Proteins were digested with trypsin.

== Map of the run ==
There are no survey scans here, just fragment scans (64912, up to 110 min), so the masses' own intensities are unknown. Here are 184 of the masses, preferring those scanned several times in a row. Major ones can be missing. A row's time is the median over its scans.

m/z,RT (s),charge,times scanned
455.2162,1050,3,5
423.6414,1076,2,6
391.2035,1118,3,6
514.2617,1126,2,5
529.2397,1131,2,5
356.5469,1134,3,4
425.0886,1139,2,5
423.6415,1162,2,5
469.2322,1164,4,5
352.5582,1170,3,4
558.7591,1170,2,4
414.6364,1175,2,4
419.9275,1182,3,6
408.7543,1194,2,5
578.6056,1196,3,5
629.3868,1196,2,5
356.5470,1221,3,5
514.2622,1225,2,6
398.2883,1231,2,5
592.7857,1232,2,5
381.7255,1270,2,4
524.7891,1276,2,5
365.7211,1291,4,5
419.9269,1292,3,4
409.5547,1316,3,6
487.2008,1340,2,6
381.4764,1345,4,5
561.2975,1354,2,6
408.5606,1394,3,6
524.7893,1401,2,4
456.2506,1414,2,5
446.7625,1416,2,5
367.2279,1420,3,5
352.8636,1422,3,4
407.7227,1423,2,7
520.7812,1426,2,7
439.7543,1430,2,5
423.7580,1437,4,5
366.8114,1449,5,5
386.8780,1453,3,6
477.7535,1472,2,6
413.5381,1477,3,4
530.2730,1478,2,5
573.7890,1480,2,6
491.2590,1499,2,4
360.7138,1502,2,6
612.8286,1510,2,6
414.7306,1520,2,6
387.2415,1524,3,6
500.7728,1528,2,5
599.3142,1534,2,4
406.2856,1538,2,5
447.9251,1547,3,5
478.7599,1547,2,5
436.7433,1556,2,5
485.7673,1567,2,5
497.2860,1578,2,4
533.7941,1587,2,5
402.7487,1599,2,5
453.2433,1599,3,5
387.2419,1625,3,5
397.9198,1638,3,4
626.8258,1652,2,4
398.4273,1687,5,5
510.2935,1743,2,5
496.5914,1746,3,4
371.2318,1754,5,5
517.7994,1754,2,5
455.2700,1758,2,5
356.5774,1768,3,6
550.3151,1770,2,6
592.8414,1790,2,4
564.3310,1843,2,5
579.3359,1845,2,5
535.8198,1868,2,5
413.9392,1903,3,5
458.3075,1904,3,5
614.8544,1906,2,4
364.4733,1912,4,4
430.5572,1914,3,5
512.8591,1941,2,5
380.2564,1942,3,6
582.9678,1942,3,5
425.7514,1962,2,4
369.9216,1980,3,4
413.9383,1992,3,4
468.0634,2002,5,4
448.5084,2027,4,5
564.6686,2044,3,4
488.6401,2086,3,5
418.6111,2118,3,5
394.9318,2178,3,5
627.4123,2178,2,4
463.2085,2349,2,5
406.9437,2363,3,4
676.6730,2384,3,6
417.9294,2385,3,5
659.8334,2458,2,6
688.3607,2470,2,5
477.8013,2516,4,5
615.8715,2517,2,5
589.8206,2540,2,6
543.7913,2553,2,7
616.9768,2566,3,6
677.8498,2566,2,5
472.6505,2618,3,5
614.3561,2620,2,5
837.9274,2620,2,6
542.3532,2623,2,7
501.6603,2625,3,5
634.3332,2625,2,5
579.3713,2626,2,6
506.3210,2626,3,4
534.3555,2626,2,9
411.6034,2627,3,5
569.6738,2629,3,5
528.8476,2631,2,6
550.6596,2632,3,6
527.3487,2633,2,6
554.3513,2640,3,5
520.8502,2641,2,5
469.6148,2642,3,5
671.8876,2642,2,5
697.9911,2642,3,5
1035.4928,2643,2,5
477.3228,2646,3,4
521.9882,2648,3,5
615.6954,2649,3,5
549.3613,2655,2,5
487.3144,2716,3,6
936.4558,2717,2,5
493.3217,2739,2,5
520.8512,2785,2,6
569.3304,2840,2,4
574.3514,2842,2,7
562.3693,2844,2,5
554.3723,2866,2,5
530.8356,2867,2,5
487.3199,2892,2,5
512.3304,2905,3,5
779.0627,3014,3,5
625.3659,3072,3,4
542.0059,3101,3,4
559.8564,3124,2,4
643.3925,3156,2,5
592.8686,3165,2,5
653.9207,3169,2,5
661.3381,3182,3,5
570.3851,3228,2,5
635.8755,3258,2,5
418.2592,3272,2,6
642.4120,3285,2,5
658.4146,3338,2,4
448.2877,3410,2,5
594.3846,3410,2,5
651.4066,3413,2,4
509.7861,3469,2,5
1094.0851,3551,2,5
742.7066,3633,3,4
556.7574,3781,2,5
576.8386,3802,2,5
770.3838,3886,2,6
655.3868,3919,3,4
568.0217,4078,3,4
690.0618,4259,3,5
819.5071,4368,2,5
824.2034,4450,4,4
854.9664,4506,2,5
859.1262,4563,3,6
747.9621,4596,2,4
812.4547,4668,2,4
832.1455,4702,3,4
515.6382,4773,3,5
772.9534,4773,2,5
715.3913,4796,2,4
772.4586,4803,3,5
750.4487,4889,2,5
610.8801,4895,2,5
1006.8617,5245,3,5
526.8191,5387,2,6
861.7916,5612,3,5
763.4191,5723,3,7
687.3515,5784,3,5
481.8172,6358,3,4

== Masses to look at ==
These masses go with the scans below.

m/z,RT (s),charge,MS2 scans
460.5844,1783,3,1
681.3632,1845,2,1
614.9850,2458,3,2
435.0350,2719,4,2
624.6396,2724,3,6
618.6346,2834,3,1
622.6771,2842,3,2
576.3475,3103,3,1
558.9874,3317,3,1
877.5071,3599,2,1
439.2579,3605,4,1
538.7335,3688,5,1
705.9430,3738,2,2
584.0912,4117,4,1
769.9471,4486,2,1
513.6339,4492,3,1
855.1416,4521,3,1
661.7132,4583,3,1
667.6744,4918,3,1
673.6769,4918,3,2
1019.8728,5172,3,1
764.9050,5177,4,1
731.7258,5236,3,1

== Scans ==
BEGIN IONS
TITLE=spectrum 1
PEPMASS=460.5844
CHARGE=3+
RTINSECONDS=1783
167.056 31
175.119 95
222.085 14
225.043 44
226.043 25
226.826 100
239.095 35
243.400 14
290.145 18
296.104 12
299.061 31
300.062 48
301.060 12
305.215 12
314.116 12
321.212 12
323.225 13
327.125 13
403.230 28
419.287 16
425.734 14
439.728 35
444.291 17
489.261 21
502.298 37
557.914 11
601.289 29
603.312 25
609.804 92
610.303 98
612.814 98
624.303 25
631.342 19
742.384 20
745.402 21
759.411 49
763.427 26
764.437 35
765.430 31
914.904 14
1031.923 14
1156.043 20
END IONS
Matched peaks:
mz,ion
175.119,y1
290.145,y2
403.230,y3
502.298,y4
631.342,y5
439.728,b4^2
489.261,b5^2
603.312,b7^2
305.215,intact tag
Putative peptide: [TMTpro]-RC[Carbamidomethyl]QEVIDR, 99%

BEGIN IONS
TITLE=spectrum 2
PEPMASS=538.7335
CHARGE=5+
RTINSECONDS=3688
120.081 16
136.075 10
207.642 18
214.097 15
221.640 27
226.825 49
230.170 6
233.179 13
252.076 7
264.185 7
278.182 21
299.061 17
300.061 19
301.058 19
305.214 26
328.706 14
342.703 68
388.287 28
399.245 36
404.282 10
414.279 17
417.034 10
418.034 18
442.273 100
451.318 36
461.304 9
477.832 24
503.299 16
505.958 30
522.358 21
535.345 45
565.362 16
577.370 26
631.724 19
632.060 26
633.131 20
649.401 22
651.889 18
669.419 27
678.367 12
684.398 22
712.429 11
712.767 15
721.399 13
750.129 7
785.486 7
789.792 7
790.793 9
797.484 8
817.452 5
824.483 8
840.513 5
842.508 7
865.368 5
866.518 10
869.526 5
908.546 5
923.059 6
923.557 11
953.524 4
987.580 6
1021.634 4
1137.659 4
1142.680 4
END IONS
Matched peaks:
mz,ion
451.318,y1
522.358,y2
477.832,y3^2
535.345,y4^2
649.401,y6^2
577.370,y7^3
631.724,y8^3
669.419,y9^3
712.429,y10^3
750.129,y11^3
442.273,b1
221.640,b1^2
278.182,b2^2
684.398,b3
342.703,b3^2
797.484,b4
399.245,b4^2
503.299,b7^3
414.279,a1
824.483,int(LYK[TMTpro]D)
136.075,Imm-Y
305.214,intact tag
632.060,y8^3 isotope
712.767,y10^3 isotope
Putative peptide: [TMTpro]-HLELYK[TMTpro]DIDK[TMTpro]AK[TMTpro], 99%

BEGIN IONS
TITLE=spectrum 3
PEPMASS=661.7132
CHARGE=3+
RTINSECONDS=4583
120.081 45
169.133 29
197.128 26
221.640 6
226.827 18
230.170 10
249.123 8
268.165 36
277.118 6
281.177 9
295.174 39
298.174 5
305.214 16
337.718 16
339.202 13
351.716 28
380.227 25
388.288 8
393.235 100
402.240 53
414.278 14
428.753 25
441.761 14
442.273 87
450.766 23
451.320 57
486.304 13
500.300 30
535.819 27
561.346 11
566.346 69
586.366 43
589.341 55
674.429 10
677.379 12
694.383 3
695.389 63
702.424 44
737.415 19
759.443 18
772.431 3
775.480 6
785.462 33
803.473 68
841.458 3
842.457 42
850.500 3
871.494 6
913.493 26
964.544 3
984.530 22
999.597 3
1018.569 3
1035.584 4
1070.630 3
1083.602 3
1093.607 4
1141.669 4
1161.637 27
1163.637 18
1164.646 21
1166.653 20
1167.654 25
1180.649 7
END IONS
Matched peaks:
mz,ion
451.320,y1
566.346,y2
695.389,y3
842.457,y4
913.493,y5
984.530,y6
1083.602,y7
1180.649,y8
442.273,b1
221.640,b1^2
589.341,b2
295.174,b2^2
702.424,b3
351.716,b3^2
803.473,b4
402.240,b4^2
450.766,b5^2
999.597,b6
500.300,b6^2
1070.630,b7
535.819,b7^2
1141.669,b8
677.379,y3-H2O
785.462,b4-H2O
393.235,b4-H2O^2
441.761,b5-H2O^2
414.278,a1
561.346,a2
674.429,a3
775.480,a4
169.133,int(PV-CO)
197.128,int(PV)
249.123,int(FE-CO)
268.165,int(PVA)
277.118,int(FE)
298.174,int(TPV)
339.202,int(PVAA)
120.081,Imm-F
305.214,intact tag
Putative peptide: [TMTpro]-HFLTPVAAFEDK[TMTpro], 99%
Probably co-isolated: [TMTpro]-FVADIGGALR/2 at m/z 661.89, with y6 586.366, b4 737.415, y8 772.431, b5 850.500, y9 871.494, b7 964.544, b8 1035.584

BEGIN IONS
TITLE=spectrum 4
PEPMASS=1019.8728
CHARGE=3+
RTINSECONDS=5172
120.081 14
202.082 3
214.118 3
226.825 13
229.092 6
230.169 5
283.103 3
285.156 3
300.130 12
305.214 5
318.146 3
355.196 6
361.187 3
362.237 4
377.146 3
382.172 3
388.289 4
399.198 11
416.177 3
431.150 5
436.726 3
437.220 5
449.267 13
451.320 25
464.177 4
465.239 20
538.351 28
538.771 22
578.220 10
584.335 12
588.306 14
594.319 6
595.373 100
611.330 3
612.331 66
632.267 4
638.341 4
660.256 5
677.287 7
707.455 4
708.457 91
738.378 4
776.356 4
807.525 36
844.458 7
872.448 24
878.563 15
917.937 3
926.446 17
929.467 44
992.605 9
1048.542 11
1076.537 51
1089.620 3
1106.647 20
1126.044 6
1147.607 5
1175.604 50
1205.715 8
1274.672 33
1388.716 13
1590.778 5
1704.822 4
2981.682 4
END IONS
Matched peaks:
mz,ion
451.320,y1
538.351,y2
595.373,y3
708.457,y4
807.525,y5
878.563,y6
992.605,y7
1106.647,y8
1205.715,y9
362.237,b1
449.267,b2
612.331,b3
872.448,b5
929.467,b6
1076.537,b7
1175.604,b8
1274.672,b9
1388.716,b10
1590.778,b12
1704.822,b13
1089.620,y8-NH3
594.319,b3-H2O
584.335,a3
1048.542,a7
1147.607,a8
202.082,int(NS)
214.118,int(VN)
229.092,int(NN)
285.156,int(NAV)
300.130,int(NNA)
318.146,int(PYG)
361.187,int(NFV)
377.146,int(DNF)
399.198,int(VNNA)
416.177,int(VNSD)
431.150,int(NSDN)
464.177,int(SDNF)
120.081,Imm-F
305.214,intact tag
Putative peptide: [TMTpro]-GSYPYGFVVNSDNFVNNAVLGSK[TMTpro] at M+1, 99%

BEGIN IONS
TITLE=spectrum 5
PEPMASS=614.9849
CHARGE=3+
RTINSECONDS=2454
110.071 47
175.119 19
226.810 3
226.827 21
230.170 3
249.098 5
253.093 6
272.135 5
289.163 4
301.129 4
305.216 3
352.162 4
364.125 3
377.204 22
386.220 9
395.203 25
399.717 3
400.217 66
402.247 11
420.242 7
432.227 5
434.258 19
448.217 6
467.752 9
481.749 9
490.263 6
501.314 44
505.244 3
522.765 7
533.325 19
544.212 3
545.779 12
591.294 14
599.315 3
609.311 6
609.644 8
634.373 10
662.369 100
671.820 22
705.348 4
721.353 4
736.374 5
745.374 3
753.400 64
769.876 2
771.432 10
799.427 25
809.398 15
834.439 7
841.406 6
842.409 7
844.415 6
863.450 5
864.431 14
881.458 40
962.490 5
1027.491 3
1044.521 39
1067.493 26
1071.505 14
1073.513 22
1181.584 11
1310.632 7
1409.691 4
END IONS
Matched peaks:
mz,ion
175.119,y1
289.163,y2
402.247,y3
501.314,y4
753.400,y6
377.204,y6^2
881.458,y7
1044.521,y8
522.765,y8^2
1181.584,y9
591.294,y9^2
1310.632,y10
1409.691,y11
705.348,y11^2
434.258,b1
533.325,b2
662.369,b3
799.427,b4
400.217,b4^2
962.490,b5
481.749,b5^2
545.779,b6^2
671.820,b8^2
721.353,b9^2
272.135,y2-NH3
599.315,y5-NH3
736.374,y6-NH3
863.450,y7-H2O
864.431,y7-NH3
432.227,y7-H2O^2
1027.491,y8-NH3
1073.513,b6-NH3
634.373,a3
771.432,a4
609.311,prec-NH3^3
253.093,int(HD)
301.129,int(HY)
352.162,int(HDV)
544.212,int(YQHD)
110.071,Imm-H
305.216,intact tag
609.644,prec-NH3^3 isotope
Putative peptide: [TMTpro]-EVEHYQHDVLNR, 99%

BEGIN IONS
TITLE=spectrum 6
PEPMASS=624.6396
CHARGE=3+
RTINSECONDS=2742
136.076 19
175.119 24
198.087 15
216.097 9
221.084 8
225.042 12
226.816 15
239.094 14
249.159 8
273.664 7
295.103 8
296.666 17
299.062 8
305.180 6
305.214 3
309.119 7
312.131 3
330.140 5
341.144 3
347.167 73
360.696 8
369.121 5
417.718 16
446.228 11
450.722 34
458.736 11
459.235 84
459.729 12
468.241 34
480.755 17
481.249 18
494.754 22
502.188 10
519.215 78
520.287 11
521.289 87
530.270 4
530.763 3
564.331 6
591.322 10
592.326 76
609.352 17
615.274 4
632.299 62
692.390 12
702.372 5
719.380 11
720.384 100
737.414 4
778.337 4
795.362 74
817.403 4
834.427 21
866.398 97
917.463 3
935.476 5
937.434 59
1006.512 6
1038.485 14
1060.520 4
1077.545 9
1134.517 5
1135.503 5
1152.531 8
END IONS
Matched peaks:
mz,ion
175.119,y1
347.167,y3
519.215,y5
632.299,y6
795.362,y7
866.398,y8
937.434,y9
1038.485,y10
1152.531,y11
521.289,b2
592.326,b3
720.384,b4
834.427,b5
935.476,b6
1006.512,b7
1077.545,b8
330.140,y3-NH3
502.188,y5-NH3
615.274,y6-NH3
778.337,y7-NH3
1134.517,y11-H2O
1135.503,y11-NH3
702.372,b4-H2O
817.403,b5-NH3
917.463,b6-H2O
1060.520,b8-NH3
564.331,a3
692.390,a4
198.087,int(NT-H2O)
216.097,int(NT)
136.076,Imm-Y
305.214,intact tag
Putative peptide: [TMTpro]-TDAQNTAAYIGN[Deamidated]GDR, 98%

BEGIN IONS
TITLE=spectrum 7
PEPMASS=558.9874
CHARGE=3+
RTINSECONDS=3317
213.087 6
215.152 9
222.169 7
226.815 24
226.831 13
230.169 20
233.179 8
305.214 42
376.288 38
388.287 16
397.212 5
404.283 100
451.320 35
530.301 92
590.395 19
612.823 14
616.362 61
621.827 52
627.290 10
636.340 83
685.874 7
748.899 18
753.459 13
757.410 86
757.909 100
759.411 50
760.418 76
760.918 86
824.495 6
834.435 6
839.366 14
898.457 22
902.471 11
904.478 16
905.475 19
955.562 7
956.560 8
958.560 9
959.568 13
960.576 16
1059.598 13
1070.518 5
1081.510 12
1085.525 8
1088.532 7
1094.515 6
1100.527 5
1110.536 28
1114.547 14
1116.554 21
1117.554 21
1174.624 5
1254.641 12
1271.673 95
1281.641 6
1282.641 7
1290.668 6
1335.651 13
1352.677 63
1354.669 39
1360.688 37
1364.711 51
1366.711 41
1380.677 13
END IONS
Matched peaks:
mz,ion
451.320,y1
1059.598,y6
530.301,y6^2
1174.624,y7
1271.673,y8
636.340,y8^2
404.283,b1
616.362,b3
834.435,b5
905.475,b6
612.823,b8^2
590.395,y2-NH3
753.459,y3-NH3
824.495,y4-NH3
1254.641,y8-NH3
376.288,a1
305.214,intact tag
Putative peptide: [TMTpro]-VPDMSAYRK[TMTpro], 99%

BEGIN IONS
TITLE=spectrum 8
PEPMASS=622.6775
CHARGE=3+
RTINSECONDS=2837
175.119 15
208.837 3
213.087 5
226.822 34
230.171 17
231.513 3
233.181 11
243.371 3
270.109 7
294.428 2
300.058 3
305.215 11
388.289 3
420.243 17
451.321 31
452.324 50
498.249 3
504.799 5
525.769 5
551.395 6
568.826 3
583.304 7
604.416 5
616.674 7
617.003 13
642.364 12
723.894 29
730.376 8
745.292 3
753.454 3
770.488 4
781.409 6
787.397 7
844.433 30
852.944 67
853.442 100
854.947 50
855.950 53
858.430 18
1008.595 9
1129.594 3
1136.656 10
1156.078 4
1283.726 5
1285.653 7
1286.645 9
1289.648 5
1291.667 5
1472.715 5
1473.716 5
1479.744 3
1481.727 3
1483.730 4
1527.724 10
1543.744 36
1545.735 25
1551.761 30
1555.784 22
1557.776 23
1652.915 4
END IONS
Matched peaks:
mz,ion
175.119,y1
770.488,y3
1008.595,y5
504.799,y5^2
1136.656,y7
568.826,y7^2
1283.726,y8
642.364,y8^2
723.894,y9^2
420.243,b1
583.304,b2
730.376,b3
787.397,b4
858.430,b5
498.249,b6^2
753.454,y3-NH3
616.674,prec-H2O^3
617.003,prec-NH3^3
305.215,intact tag
Putative peptide: [TMTpro]-DYFGAHTYK[TMTpro]R, 99%

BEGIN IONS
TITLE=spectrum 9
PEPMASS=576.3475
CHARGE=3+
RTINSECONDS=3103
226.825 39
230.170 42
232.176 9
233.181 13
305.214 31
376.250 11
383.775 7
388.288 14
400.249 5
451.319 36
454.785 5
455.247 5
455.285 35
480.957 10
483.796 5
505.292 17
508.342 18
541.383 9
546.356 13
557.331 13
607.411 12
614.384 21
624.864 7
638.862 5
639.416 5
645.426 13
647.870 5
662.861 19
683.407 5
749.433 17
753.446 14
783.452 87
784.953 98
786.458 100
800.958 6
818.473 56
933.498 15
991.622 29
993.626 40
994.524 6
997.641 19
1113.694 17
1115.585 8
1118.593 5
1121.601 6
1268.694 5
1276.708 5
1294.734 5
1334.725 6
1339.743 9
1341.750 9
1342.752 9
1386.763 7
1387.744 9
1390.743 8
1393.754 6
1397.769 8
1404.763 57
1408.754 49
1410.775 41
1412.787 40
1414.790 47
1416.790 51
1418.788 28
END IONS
Matched peaks:
mz,ion
451.319,y1
614.384,y2
818.473,y4
933.498,y5
683.407,y6^2
455.285,b3^2
483.796,b4^2
557.331,b5^2
1276.708,b6
638.862,b6^2
305.214,intact tag
Putative peptide: [TMTpro]-GK[TMTpro]DGFYK[TMTpro], 90%

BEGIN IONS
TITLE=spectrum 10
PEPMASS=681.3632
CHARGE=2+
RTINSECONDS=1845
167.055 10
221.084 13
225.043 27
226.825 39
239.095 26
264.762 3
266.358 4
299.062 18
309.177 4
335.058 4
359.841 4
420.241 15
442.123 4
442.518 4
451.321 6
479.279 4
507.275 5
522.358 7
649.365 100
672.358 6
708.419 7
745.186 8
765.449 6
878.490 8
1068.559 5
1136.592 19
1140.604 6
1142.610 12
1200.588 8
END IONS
Matched peaks:
mz,ion
451.321,y1
522.358,y2
708.419,y4
420.241,b1
507.275,b2
878.490,y6-CH4SO
479.279,a2
649.365,prec-CH4SO^2
672.358,prec-H2O^2
Putative peptide: [TMTpro]-DSM[Oxidation]GEAK[TMTpro], 90%

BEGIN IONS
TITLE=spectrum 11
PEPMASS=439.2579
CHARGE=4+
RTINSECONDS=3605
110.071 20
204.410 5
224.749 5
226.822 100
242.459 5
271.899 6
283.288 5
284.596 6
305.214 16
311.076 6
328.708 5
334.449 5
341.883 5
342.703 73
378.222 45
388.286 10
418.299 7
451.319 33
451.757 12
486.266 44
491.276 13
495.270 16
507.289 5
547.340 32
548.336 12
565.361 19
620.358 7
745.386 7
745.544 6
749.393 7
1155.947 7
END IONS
Matched peaks:
mz,ion
451.319,y1
565.361,y2
418.299,b1
547.340,b2
342.703,b3^2
378.222,b4^2
451.757,b5^2
495.270,b6^2
548.336,y2-NH3
486.266,b6-H2O^2
110.071,Imm-H
305.214,intact tag
Putative peptide: [TMTpro]-LEHAFSVTNK[TMTpro], 99%

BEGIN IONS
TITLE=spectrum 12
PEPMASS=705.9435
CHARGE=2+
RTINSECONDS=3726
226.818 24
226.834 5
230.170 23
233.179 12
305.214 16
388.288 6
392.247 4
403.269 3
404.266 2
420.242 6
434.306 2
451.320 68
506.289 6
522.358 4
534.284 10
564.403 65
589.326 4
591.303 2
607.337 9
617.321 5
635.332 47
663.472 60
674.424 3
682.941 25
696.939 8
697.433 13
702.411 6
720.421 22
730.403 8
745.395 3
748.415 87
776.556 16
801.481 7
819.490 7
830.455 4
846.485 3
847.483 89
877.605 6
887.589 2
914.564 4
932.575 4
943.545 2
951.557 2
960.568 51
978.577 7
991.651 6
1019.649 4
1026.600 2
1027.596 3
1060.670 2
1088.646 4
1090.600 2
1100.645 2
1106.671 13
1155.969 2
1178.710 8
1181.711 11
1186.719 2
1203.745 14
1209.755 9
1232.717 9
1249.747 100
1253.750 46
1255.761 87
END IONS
Matched peaks:
mz,ion
451.320,y1
564.403,y2
663.472,y3
776.556,y4
877.605,y5
991.651,y6
420.242,b1
534.284,b2
635.332,b3
748.415,b4
847.483,b5
960.568,b6
617.321,b3-H2O
730.403,b4-H2O
830.455,b5-NH3
943.545,b6-NH3
392.247,a1
506.289,a2
607.337,a3
720.421,a4
819.490,a5
932.575,a6
696.939,prec-H2O^2
697.433,prec-NH3^2
305.214,intact tag
Putative peptide: [TMTpro]-S[Formyl]NTIVLK[TMTpro], 85%

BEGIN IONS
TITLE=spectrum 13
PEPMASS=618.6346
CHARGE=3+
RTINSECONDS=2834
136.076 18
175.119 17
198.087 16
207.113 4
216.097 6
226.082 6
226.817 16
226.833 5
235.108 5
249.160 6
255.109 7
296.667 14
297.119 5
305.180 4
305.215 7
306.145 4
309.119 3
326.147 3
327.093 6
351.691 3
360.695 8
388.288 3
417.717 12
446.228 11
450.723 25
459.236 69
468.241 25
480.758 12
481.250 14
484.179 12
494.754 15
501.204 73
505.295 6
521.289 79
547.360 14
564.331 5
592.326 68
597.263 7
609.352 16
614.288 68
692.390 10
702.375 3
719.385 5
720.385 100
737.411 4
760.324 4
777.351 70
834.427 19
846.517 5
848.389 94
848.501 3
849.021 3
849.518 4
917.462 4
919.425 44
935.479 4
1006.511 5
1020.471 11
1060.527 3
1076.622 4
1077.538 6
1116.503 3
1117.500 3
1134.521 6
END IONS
Compared with scan 6, the neutral mass is about 18.01 Da lighter. Shared peaks include scan 6's b2, b3, b4, b5, b6, b7, b8 and y1. Shifted by that mass: scan 6's y5 to 501.204, y6 to 614.288, y7 to 777.351, y8 to 848.389, y9 to 919.425.
Matched peaks:
mz,ion
175.119,y1
501.204,y5
614.288,y6
777.351,y7
848.389,y8
919.425,y9
1020.471,y10
1134.521,y11
521.289,b2
592.326,b3
720.385,b4
834.427,b5
935.479,b6
1006.511,b7
1077.538,b8
484.179,y5-NH3
597.263,y6-NH3
760.324,y7-NH3
1116.503,y11-H2O
1117.500,y11-NH3
702.375,b4-H2O
917.462,b6-H2O
1060.527,b8-NH3
564.331,a3
692.390,a4
198.087,int(NT-H2O)
207.113,int(AY-CO)
216.097,int(NT)
235.108,int(AY)
306.145,int(AAY)
327.093,int(GN[Ammonia-loss]GD)
136.076,Imm-Y
305.215,intact tag
Putative peptide: [TMTpro]-TDAQNTAAYIGN[Ammonia-loss]GDR, 70%

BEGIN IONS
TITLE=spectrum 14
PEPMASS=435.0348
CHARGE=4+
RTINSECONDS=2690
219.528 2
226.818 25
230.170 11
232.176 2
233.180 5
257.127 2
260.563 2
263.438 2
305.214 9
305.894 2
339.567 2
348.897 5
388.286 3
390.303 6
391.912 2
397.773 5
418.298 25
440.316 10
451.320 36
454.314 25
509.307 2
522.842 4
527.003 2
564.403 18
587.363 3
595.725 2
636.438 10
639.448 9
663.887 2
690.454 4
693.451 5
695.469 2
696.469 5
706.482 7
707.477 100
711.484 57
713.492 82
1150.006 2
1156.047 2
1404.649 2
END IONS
Matched peaks:
mz,ion
451.320,y1
564.403,y2
693.451,y3
397.773,b2^2
454.314,b3^2
522.842,b4^2
348.897,b4^3
587.363,b5^2
391.912,b5^3
305.214,intact tag
Putative peptide: [TMTpro]-K[TMTpro]GLHEIK[TMTpro], 99%

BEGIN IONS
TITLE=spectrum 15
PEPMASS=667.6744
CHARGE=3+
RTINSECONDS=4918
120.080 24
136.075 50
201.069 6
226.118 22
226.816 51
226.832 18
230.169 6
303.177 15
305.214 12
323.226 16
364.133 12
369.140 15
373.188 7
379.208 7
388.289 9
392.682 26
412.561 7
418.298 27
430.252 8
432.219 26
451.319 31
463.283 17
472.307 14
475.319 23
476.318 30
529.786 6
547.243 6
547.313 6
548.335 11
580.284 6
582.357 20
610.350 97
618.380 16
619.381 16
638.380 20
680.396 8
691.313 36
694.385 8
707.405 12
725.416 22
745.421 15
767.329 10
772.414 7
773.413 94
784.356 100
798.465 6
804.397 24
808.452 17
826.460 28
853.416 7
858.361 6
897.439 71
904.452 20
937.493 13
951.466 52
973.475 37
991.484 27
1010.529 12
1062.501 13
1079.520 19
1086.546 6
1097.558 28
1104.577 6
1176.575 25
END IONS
Matched peaks:
mz,ion
303.177,y2
432.219,y3
547.243,y4
784.356,y7
392.682,y7^2
897.439,y8
1010.529,y9
1097.558,y10
463.283,b2
610.350,b3
773.413,b4
904.452,b5
991.484,b6
1104.577,b7
767.329,y7-NH3
973.475,b6-H2O
582.357,a3
745.421,a4
120.080,Imm-F
136.075,Imm-Y
305.214,intact tag
Putative peptide: [TMTpro]-TGFYMSLIGT[Dehydrated]PDEQR, 75%; [TMTpro]-TGFYMSLIGTPD[Dehydrated]EQR, 10%
Same sequence; the site is what is uncertain.

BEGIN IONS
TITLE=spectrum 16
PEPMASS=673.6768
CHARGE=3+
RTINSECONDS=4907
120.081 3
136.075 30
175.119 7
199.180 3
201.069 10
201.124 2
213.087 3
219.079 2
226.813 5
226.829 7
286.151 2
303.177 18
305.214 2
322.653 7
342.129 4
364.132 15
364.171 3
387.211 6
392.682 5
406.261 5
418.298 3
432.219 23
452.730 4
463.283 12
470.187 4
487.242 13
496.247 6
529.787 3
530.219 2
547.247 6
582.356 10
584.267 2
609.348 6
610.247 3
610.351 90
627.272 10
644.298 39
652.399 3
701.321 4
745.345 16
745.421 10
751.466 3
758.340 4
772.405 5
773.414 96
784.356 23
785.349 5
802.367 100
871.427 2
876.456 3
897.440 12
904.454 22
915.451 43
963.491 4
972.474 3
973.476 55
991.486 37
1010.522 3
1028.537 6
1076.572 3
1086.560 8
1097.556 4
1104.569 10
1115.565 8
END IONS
Matched peaks:
mz,ion
175.119,y1
303.177,y2
432.219,y3
547.247,y4
644.298,y5
322.653,y5^2
745.345,y6
802.367,y7
915.451,y8
1028.537,y9
1115.565,y10
406.261,b1
463.283,b2
610.351,b3
773.414,b4
904.454,b5
991.486,b6
1104.569,b7
286.151,y2-NH3
530.219,y4-NH3
627.272,y5-NH3
364.171,y6-H2O^2
784.356,y7-H2O
392.682,y7-H2O^2
897.440,y8-H2O
1010.522,y9-H2O
1097.556,y10-H2O
973.476,b6-H2O
1086.560,b7-H2O
582.356,a3
745.421,a4
876.456,a5
963.491,a6
1076.572,a7
201.069,int(MS-H2O)
201.124,int(SL)
213.087,int(PD)
219.079,int(MS)
342.129,int(PDE)
470.187,int(PDEQ)
120.081,Imm-F
136.075,Imm-Y
305.214,intact tag
Putative peptide: [TMTpro]-TGFYMSLIGTPDEQR, 99%

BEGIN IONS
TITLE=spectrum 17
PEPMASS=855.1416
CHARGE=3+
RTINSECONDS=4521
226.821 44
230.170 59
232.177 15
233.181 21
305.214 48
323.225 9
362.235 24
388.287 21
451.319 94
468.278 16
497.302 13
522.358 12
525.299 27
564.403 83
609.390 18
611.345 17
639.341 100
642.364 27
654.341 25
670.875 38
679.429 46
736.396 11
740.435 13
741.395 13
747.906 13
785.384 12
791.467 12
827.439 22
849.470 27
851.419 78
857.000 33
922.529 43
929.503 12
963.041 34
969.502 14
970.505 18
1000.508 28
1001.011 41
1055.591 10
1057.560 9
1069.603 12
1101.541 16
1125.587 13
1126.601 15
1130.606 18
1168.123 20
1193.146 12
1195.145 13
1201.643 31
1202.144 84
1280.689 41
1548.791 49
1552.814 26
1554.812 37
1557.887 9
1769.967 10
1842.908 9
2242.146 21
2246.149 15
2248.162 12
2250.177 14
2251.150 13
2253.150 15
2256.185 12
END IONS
Matched peaks:
mz,ion
451.319,y1
564.403,y2
679.429,y3
922.529,y5
1069.603,y6
1280.689,y9
857.000,y10^2
963.041,y12^2
362.235,b1
525.299,b2
639.341,b3
736.396,b4
851.419,b5
642.364,b6^2
670.875,b7^2
747.906,b9^2
1000.508,b13^2
497.302,a2
611.345,a3
849.470,prec-NH3^3
305.214,intact tag
1001.011,b13^2 isotope
Putative peptide: [TMTpro]-GYNPDK[TMTpro]GPGFGWDLK[TMTpro], 99%
Probably co-isolated: [TMTpro]-YADMLAMSAK[TMTpro]/2 at m/z 854.97, with y2 522.358, y3 609.390, b3 654.341, b4 785.384, b6 969.502, y7 1055.591

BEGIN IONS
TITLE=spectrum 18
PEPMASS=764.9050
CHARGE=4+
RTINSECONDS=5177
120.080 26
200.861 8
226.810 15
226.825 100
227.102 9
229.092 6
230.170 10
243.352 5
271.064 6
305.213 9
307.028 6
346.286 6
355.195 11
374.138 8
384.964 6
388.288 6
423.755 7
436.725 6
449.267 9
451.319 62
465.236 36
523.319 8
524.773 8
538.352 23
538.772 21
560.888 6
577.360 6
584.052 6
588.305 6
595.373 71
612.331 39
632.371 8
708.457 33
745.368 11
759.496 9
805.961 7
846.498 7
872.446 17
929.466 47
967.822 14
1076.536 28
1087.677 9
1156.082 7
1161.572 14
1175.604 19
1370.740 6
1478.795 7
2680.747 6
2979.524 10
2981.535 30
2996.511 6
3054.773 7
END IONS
Matched peaks:
mz,ion
451.319,y1
538.352,y2
595.373,y3
708.457,y4
449.267,b2
612.331,b3
872.446,b5
929.466,b6
1076.536,b7
1175.604,b8
577.360,y3-H2O
229.092,int(NN)
120.080,Imm-F
305.213,intact tag
Putative peptide: [TMTpro]-GSYPYGFVVNSDNFVNNAVLGSK[TMTpro], 90%

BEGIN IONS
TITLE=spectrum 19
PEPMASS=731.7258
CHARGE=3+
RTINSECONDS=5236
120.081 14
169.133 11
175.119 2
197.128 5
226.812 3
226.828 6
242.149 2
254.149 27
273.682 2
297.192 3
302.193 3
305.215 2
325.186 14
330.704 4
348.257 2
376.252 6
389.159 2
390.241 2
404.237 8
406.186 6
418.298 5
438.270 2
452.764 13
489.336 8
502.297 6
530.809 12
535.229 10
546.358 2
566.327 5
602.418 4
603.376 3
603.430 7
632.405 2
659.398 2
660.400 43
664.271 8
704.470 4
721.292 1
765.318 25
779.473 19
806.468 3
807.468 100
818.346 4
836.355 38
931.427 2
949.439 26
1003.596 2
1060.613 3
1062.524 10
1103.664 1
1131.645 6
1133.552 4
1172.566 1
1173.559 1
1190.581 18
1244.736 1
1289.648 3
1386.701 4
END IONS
Matched peaks:
mz,ion
175.119,y1
406.186,y3
535.229,y4
664.271,y5
765.318,y6
836.355,y7
949.439,y8
1062.524,y9
1133.552,y10
1190.581,y11
1289.648,y12
1386.701,y13
376.252,b1
489.336,b2
546.358,b3
603.376,b4
660.400,b5
807.468,b6
1003.596,b8
1060.613,b9
1131.645,b10
1244.736,b11
389.159,y3-NH3
818.346,y7-H2O
931.427,y8-H2O
1172.566,y11-H2O
1173.559,y11-NH3
348.257,a1
632.405,a5
779.473,a6
169.133,int(PV-CO)
197.128,int(PV)
242.149,int(GAL)
254.149,int(PVG)
325.186,int(PVGA)
438.270,int(PVGAL)
120.081,Imm-F
305.215,intact tag
Putative peptide: [TMTpro]-ALGGGFPVGALLATEEC[Carbamidomethyl]AR, 99%

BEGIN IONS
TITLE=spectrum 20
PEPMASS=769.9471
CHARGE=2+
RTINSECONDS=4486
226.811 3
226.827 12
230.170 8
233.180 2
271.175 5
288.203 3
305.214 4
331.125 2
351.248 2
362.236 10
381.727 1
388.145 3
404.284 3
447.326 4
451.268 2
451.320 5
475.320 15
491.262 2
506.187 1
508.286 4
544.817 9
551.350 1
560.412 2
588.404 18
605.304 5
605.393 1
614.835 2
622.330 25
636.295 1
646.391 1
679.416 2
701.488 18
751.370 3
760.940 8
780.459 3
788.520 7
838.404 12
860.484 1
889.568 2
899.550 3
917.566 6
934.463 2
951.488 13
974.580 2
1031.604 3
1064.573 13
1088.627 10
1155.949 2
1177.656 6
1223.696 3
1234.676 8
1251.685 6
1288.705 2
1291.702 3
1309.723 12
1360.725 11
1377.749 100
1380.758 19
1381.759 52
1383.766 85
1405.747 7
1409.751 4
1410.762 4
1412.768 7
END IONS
Matched peaks:
mz,ion
288.203,y2
451.268,y3
508.286,y4
622.330,y5
751.370,y6
838.404,y7
951.488,y8
1064.573,y9
1177.656,y10
362.236,b1
475.320,b2
588.404,b3
701.488,b4
788.520,b5
917.566,b6
1031.604,b7
1088.627,b8
1251.685,b9
271.175,y2-NH3
491.262,y4-NH3
605.304,y5-NH3
934.463,y8-NH3
899.550,b6-H2O
447.326,a2
560.412,a3
889.568,a6
1223.696,a9
760.940,prec-H2O^2
331.125,int(SEN)
388.145,int(SENG)
305.214,intact tag
Putative peptide: [TMTpro]-GLLLSENGYLR, 99%

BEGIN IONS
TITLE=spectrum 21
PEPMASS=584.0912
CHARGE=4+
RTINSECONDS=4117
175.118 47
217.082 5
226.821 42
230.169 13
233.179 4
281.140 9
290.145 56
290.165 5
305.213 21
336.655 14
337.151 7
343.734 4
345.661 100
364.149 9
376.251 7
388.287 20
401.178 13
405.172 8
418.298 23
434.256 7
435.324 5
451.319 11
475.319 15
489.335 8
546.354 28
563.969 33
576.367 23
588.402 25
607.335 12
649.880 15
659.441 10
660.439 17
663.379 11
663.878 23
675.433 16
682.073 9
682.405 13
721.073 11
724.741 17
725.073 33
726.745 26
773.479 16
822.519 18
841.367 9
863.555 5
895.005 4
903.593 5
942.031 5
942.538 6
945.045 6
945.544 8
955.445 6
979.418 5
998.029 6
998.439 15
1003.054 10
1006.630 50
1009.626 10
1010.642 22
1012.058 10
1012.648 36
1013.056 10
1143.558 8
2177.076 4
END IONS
Matched peaks:
mz,ion
175.118,y1
290.145,y2
405.172,y3
281.140,y4^2
345.661,y5^2
418.298,b1
546.354,b2
659.441,b3
773.479,b4
822.519,b9^2
682.073,b12^3
336.655,y5-H2O^2
337.151,y5-NH3^2
401.178,int(DER)
660.439,int(NLK[TMTpro])
305.213,intact tag
682.405,b12^3 isotope
Putative peptide: [TMTpro]-LQINLK[TMTpro]PLDERDDR, 99%

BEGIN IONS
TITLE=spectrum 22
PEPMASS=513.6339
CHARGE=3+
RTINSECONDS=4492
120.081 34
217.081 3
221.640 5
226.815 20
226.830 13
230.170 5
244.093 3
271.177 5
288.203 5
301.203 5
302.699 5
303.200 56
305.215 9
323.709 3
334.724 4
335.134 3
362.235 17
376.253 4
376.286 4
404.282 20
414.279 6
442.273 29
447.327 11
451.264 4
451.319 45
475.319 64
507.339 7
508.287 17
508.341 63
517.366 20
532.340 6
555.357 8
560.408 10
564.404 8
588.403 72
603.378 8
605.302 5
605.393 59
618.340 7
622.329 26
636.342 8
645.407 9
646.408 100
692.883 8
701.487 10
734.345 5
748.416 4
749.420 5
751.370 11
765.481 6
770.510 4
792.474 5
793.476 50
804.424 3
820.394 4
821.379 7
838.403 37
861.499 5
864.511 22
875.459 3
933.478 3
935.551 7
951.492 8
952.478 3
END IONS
Same neutral mass as scan 20, at another charge and at about the same time. Shared peaks include that scan's b4, y2, y3, y4, y5, y6, y7 and y8.
Matched peaks:
mz,ion
288.203,y2
451.264,y3
508.287,y4
622.329,y5
751.370,y6
838.403,y7
951.492,y8
362.235,b1
475.319,b2
588.403,b3
701.487,b4
271.177,y2-NH3
605.302,y5-NH3
734.345,y6-NH3
820.394,y7-H2O
821.379,y7-NH3
933.478,y8-H2O
770.510,b5-H2O
447.327,a2
560.408,a3
335.134,int(NGY)
305.215,intact tag
Putative peptide: [TMTpro]-GLLLSENGYLR, 99%
Probably co-isolated: [TMTpro]-VLEFAAPGK[TMTpro]/3 at m/z 513.98, with y1 451.319, y2 508.341, b2 517.366, y3 605.393, b3 646.408, b4 793.476, b5 864.511, b6 935.551

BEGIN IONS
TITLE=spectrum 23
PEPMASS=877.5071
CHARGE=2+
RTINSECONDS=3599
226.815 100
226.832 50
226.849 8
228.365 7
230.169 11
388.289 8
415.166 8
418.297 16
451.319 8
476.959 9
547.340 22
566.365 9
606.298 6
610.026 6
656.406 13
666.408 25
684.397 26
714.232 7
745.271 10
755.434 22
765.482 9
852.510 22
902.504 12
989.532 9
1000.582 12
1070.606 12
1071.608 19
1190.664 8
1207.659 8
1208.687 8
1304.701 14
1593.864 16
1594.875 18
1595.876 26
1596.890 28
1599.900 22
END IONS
The same neutral mass as scan 11, at another charge and at about the same time. The peaks in common include scan 11's b1, b2 and y1.
Matched peaks:
mz,ion
451.319,y1
666.408,y3
765.482,y4
852.510,y5
1070.606,y7
1207.659,y8
418.297,b1
547.340,b2
684.397,b3
755.434,b4
902.504,b5
989.532,b6
656.406,a3
Putative peptide: [TMTpro]-LEHAFSVTNK[TMTpro], 99%

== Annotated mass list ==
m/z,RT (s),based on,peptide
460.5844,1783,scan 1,[TMTpro]-RC[Carbamidomethyl]QEVIDR
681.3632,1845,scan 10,[TMTpro]-DSM[Oxidation]GEAK[TMTpro]
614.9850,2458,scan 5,[TMTpro]-EVEHYQHDVLNR
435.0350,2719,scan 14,[TMTpro]-K[TMTpro]GLHEIK[TMTpro]
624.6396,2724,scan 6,[TMTpro]-TDAQNTAAYIGN[Deamidated]GDR
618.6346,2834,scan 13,[TMTpro]-TDAQNTAAYIGN[Ammonia-loss]GDR (uncertain)
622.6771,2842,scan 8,[TMTpro]-DYFGAHTYK[TMTpro]R
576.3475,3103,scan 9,[TMTpro]-GK[TMTpro]DGFYK[TMTpro]
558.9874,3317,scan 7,[TMTpro]-VPDMSAYRK[TMTpro]
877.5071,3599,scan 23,[TMTpro]-LEHAFSVTNK[TMTpro]
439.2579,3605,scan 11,[TMTpro]-LEHAFSVTNK[TMTpro]
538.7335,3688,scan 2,[TMTpro]-HLELYK[TMTpro]DIDK[TMTpro]AK[TMTpro]
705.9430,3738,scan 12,[TMTpro]-S[Formyl]NTIVLK[TMTpro]
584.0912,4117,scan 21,[TMTpro]-LQINLK[TMTpro]PLDERDDR
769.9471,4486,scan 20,[TMTpro]-GLLLSENGYLR
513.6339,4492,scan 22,[TMTpro]-GLLLSENGYLR
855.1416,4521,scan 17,[TMTpro]-GYNPDK[TMTpro]GPGFGWDLK[TMTpro]
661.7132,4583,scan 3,[TMTpro]-HFLTPVAAFEDK[TMTpro]
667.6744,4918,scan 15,[TMTpro]-TGFYMSLIGT[Dehydrated]PDEQR (site uncertain)
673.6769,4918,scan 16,[TMTpro]-TGFYMSLIGTPDEQR
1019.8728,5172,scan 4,[TMTpro]-GSYPYGFVVNSDNFVNNAVLGSK[TMTpro] at M+1
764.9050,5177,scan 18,[TMTpro]-GSYPYGFVVNSDNFVNNAVLGSK[TMTpro]
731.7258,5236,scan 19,[TMTpro]-ALGGGFPVGALLATEEC[Carbamidomethyl]AR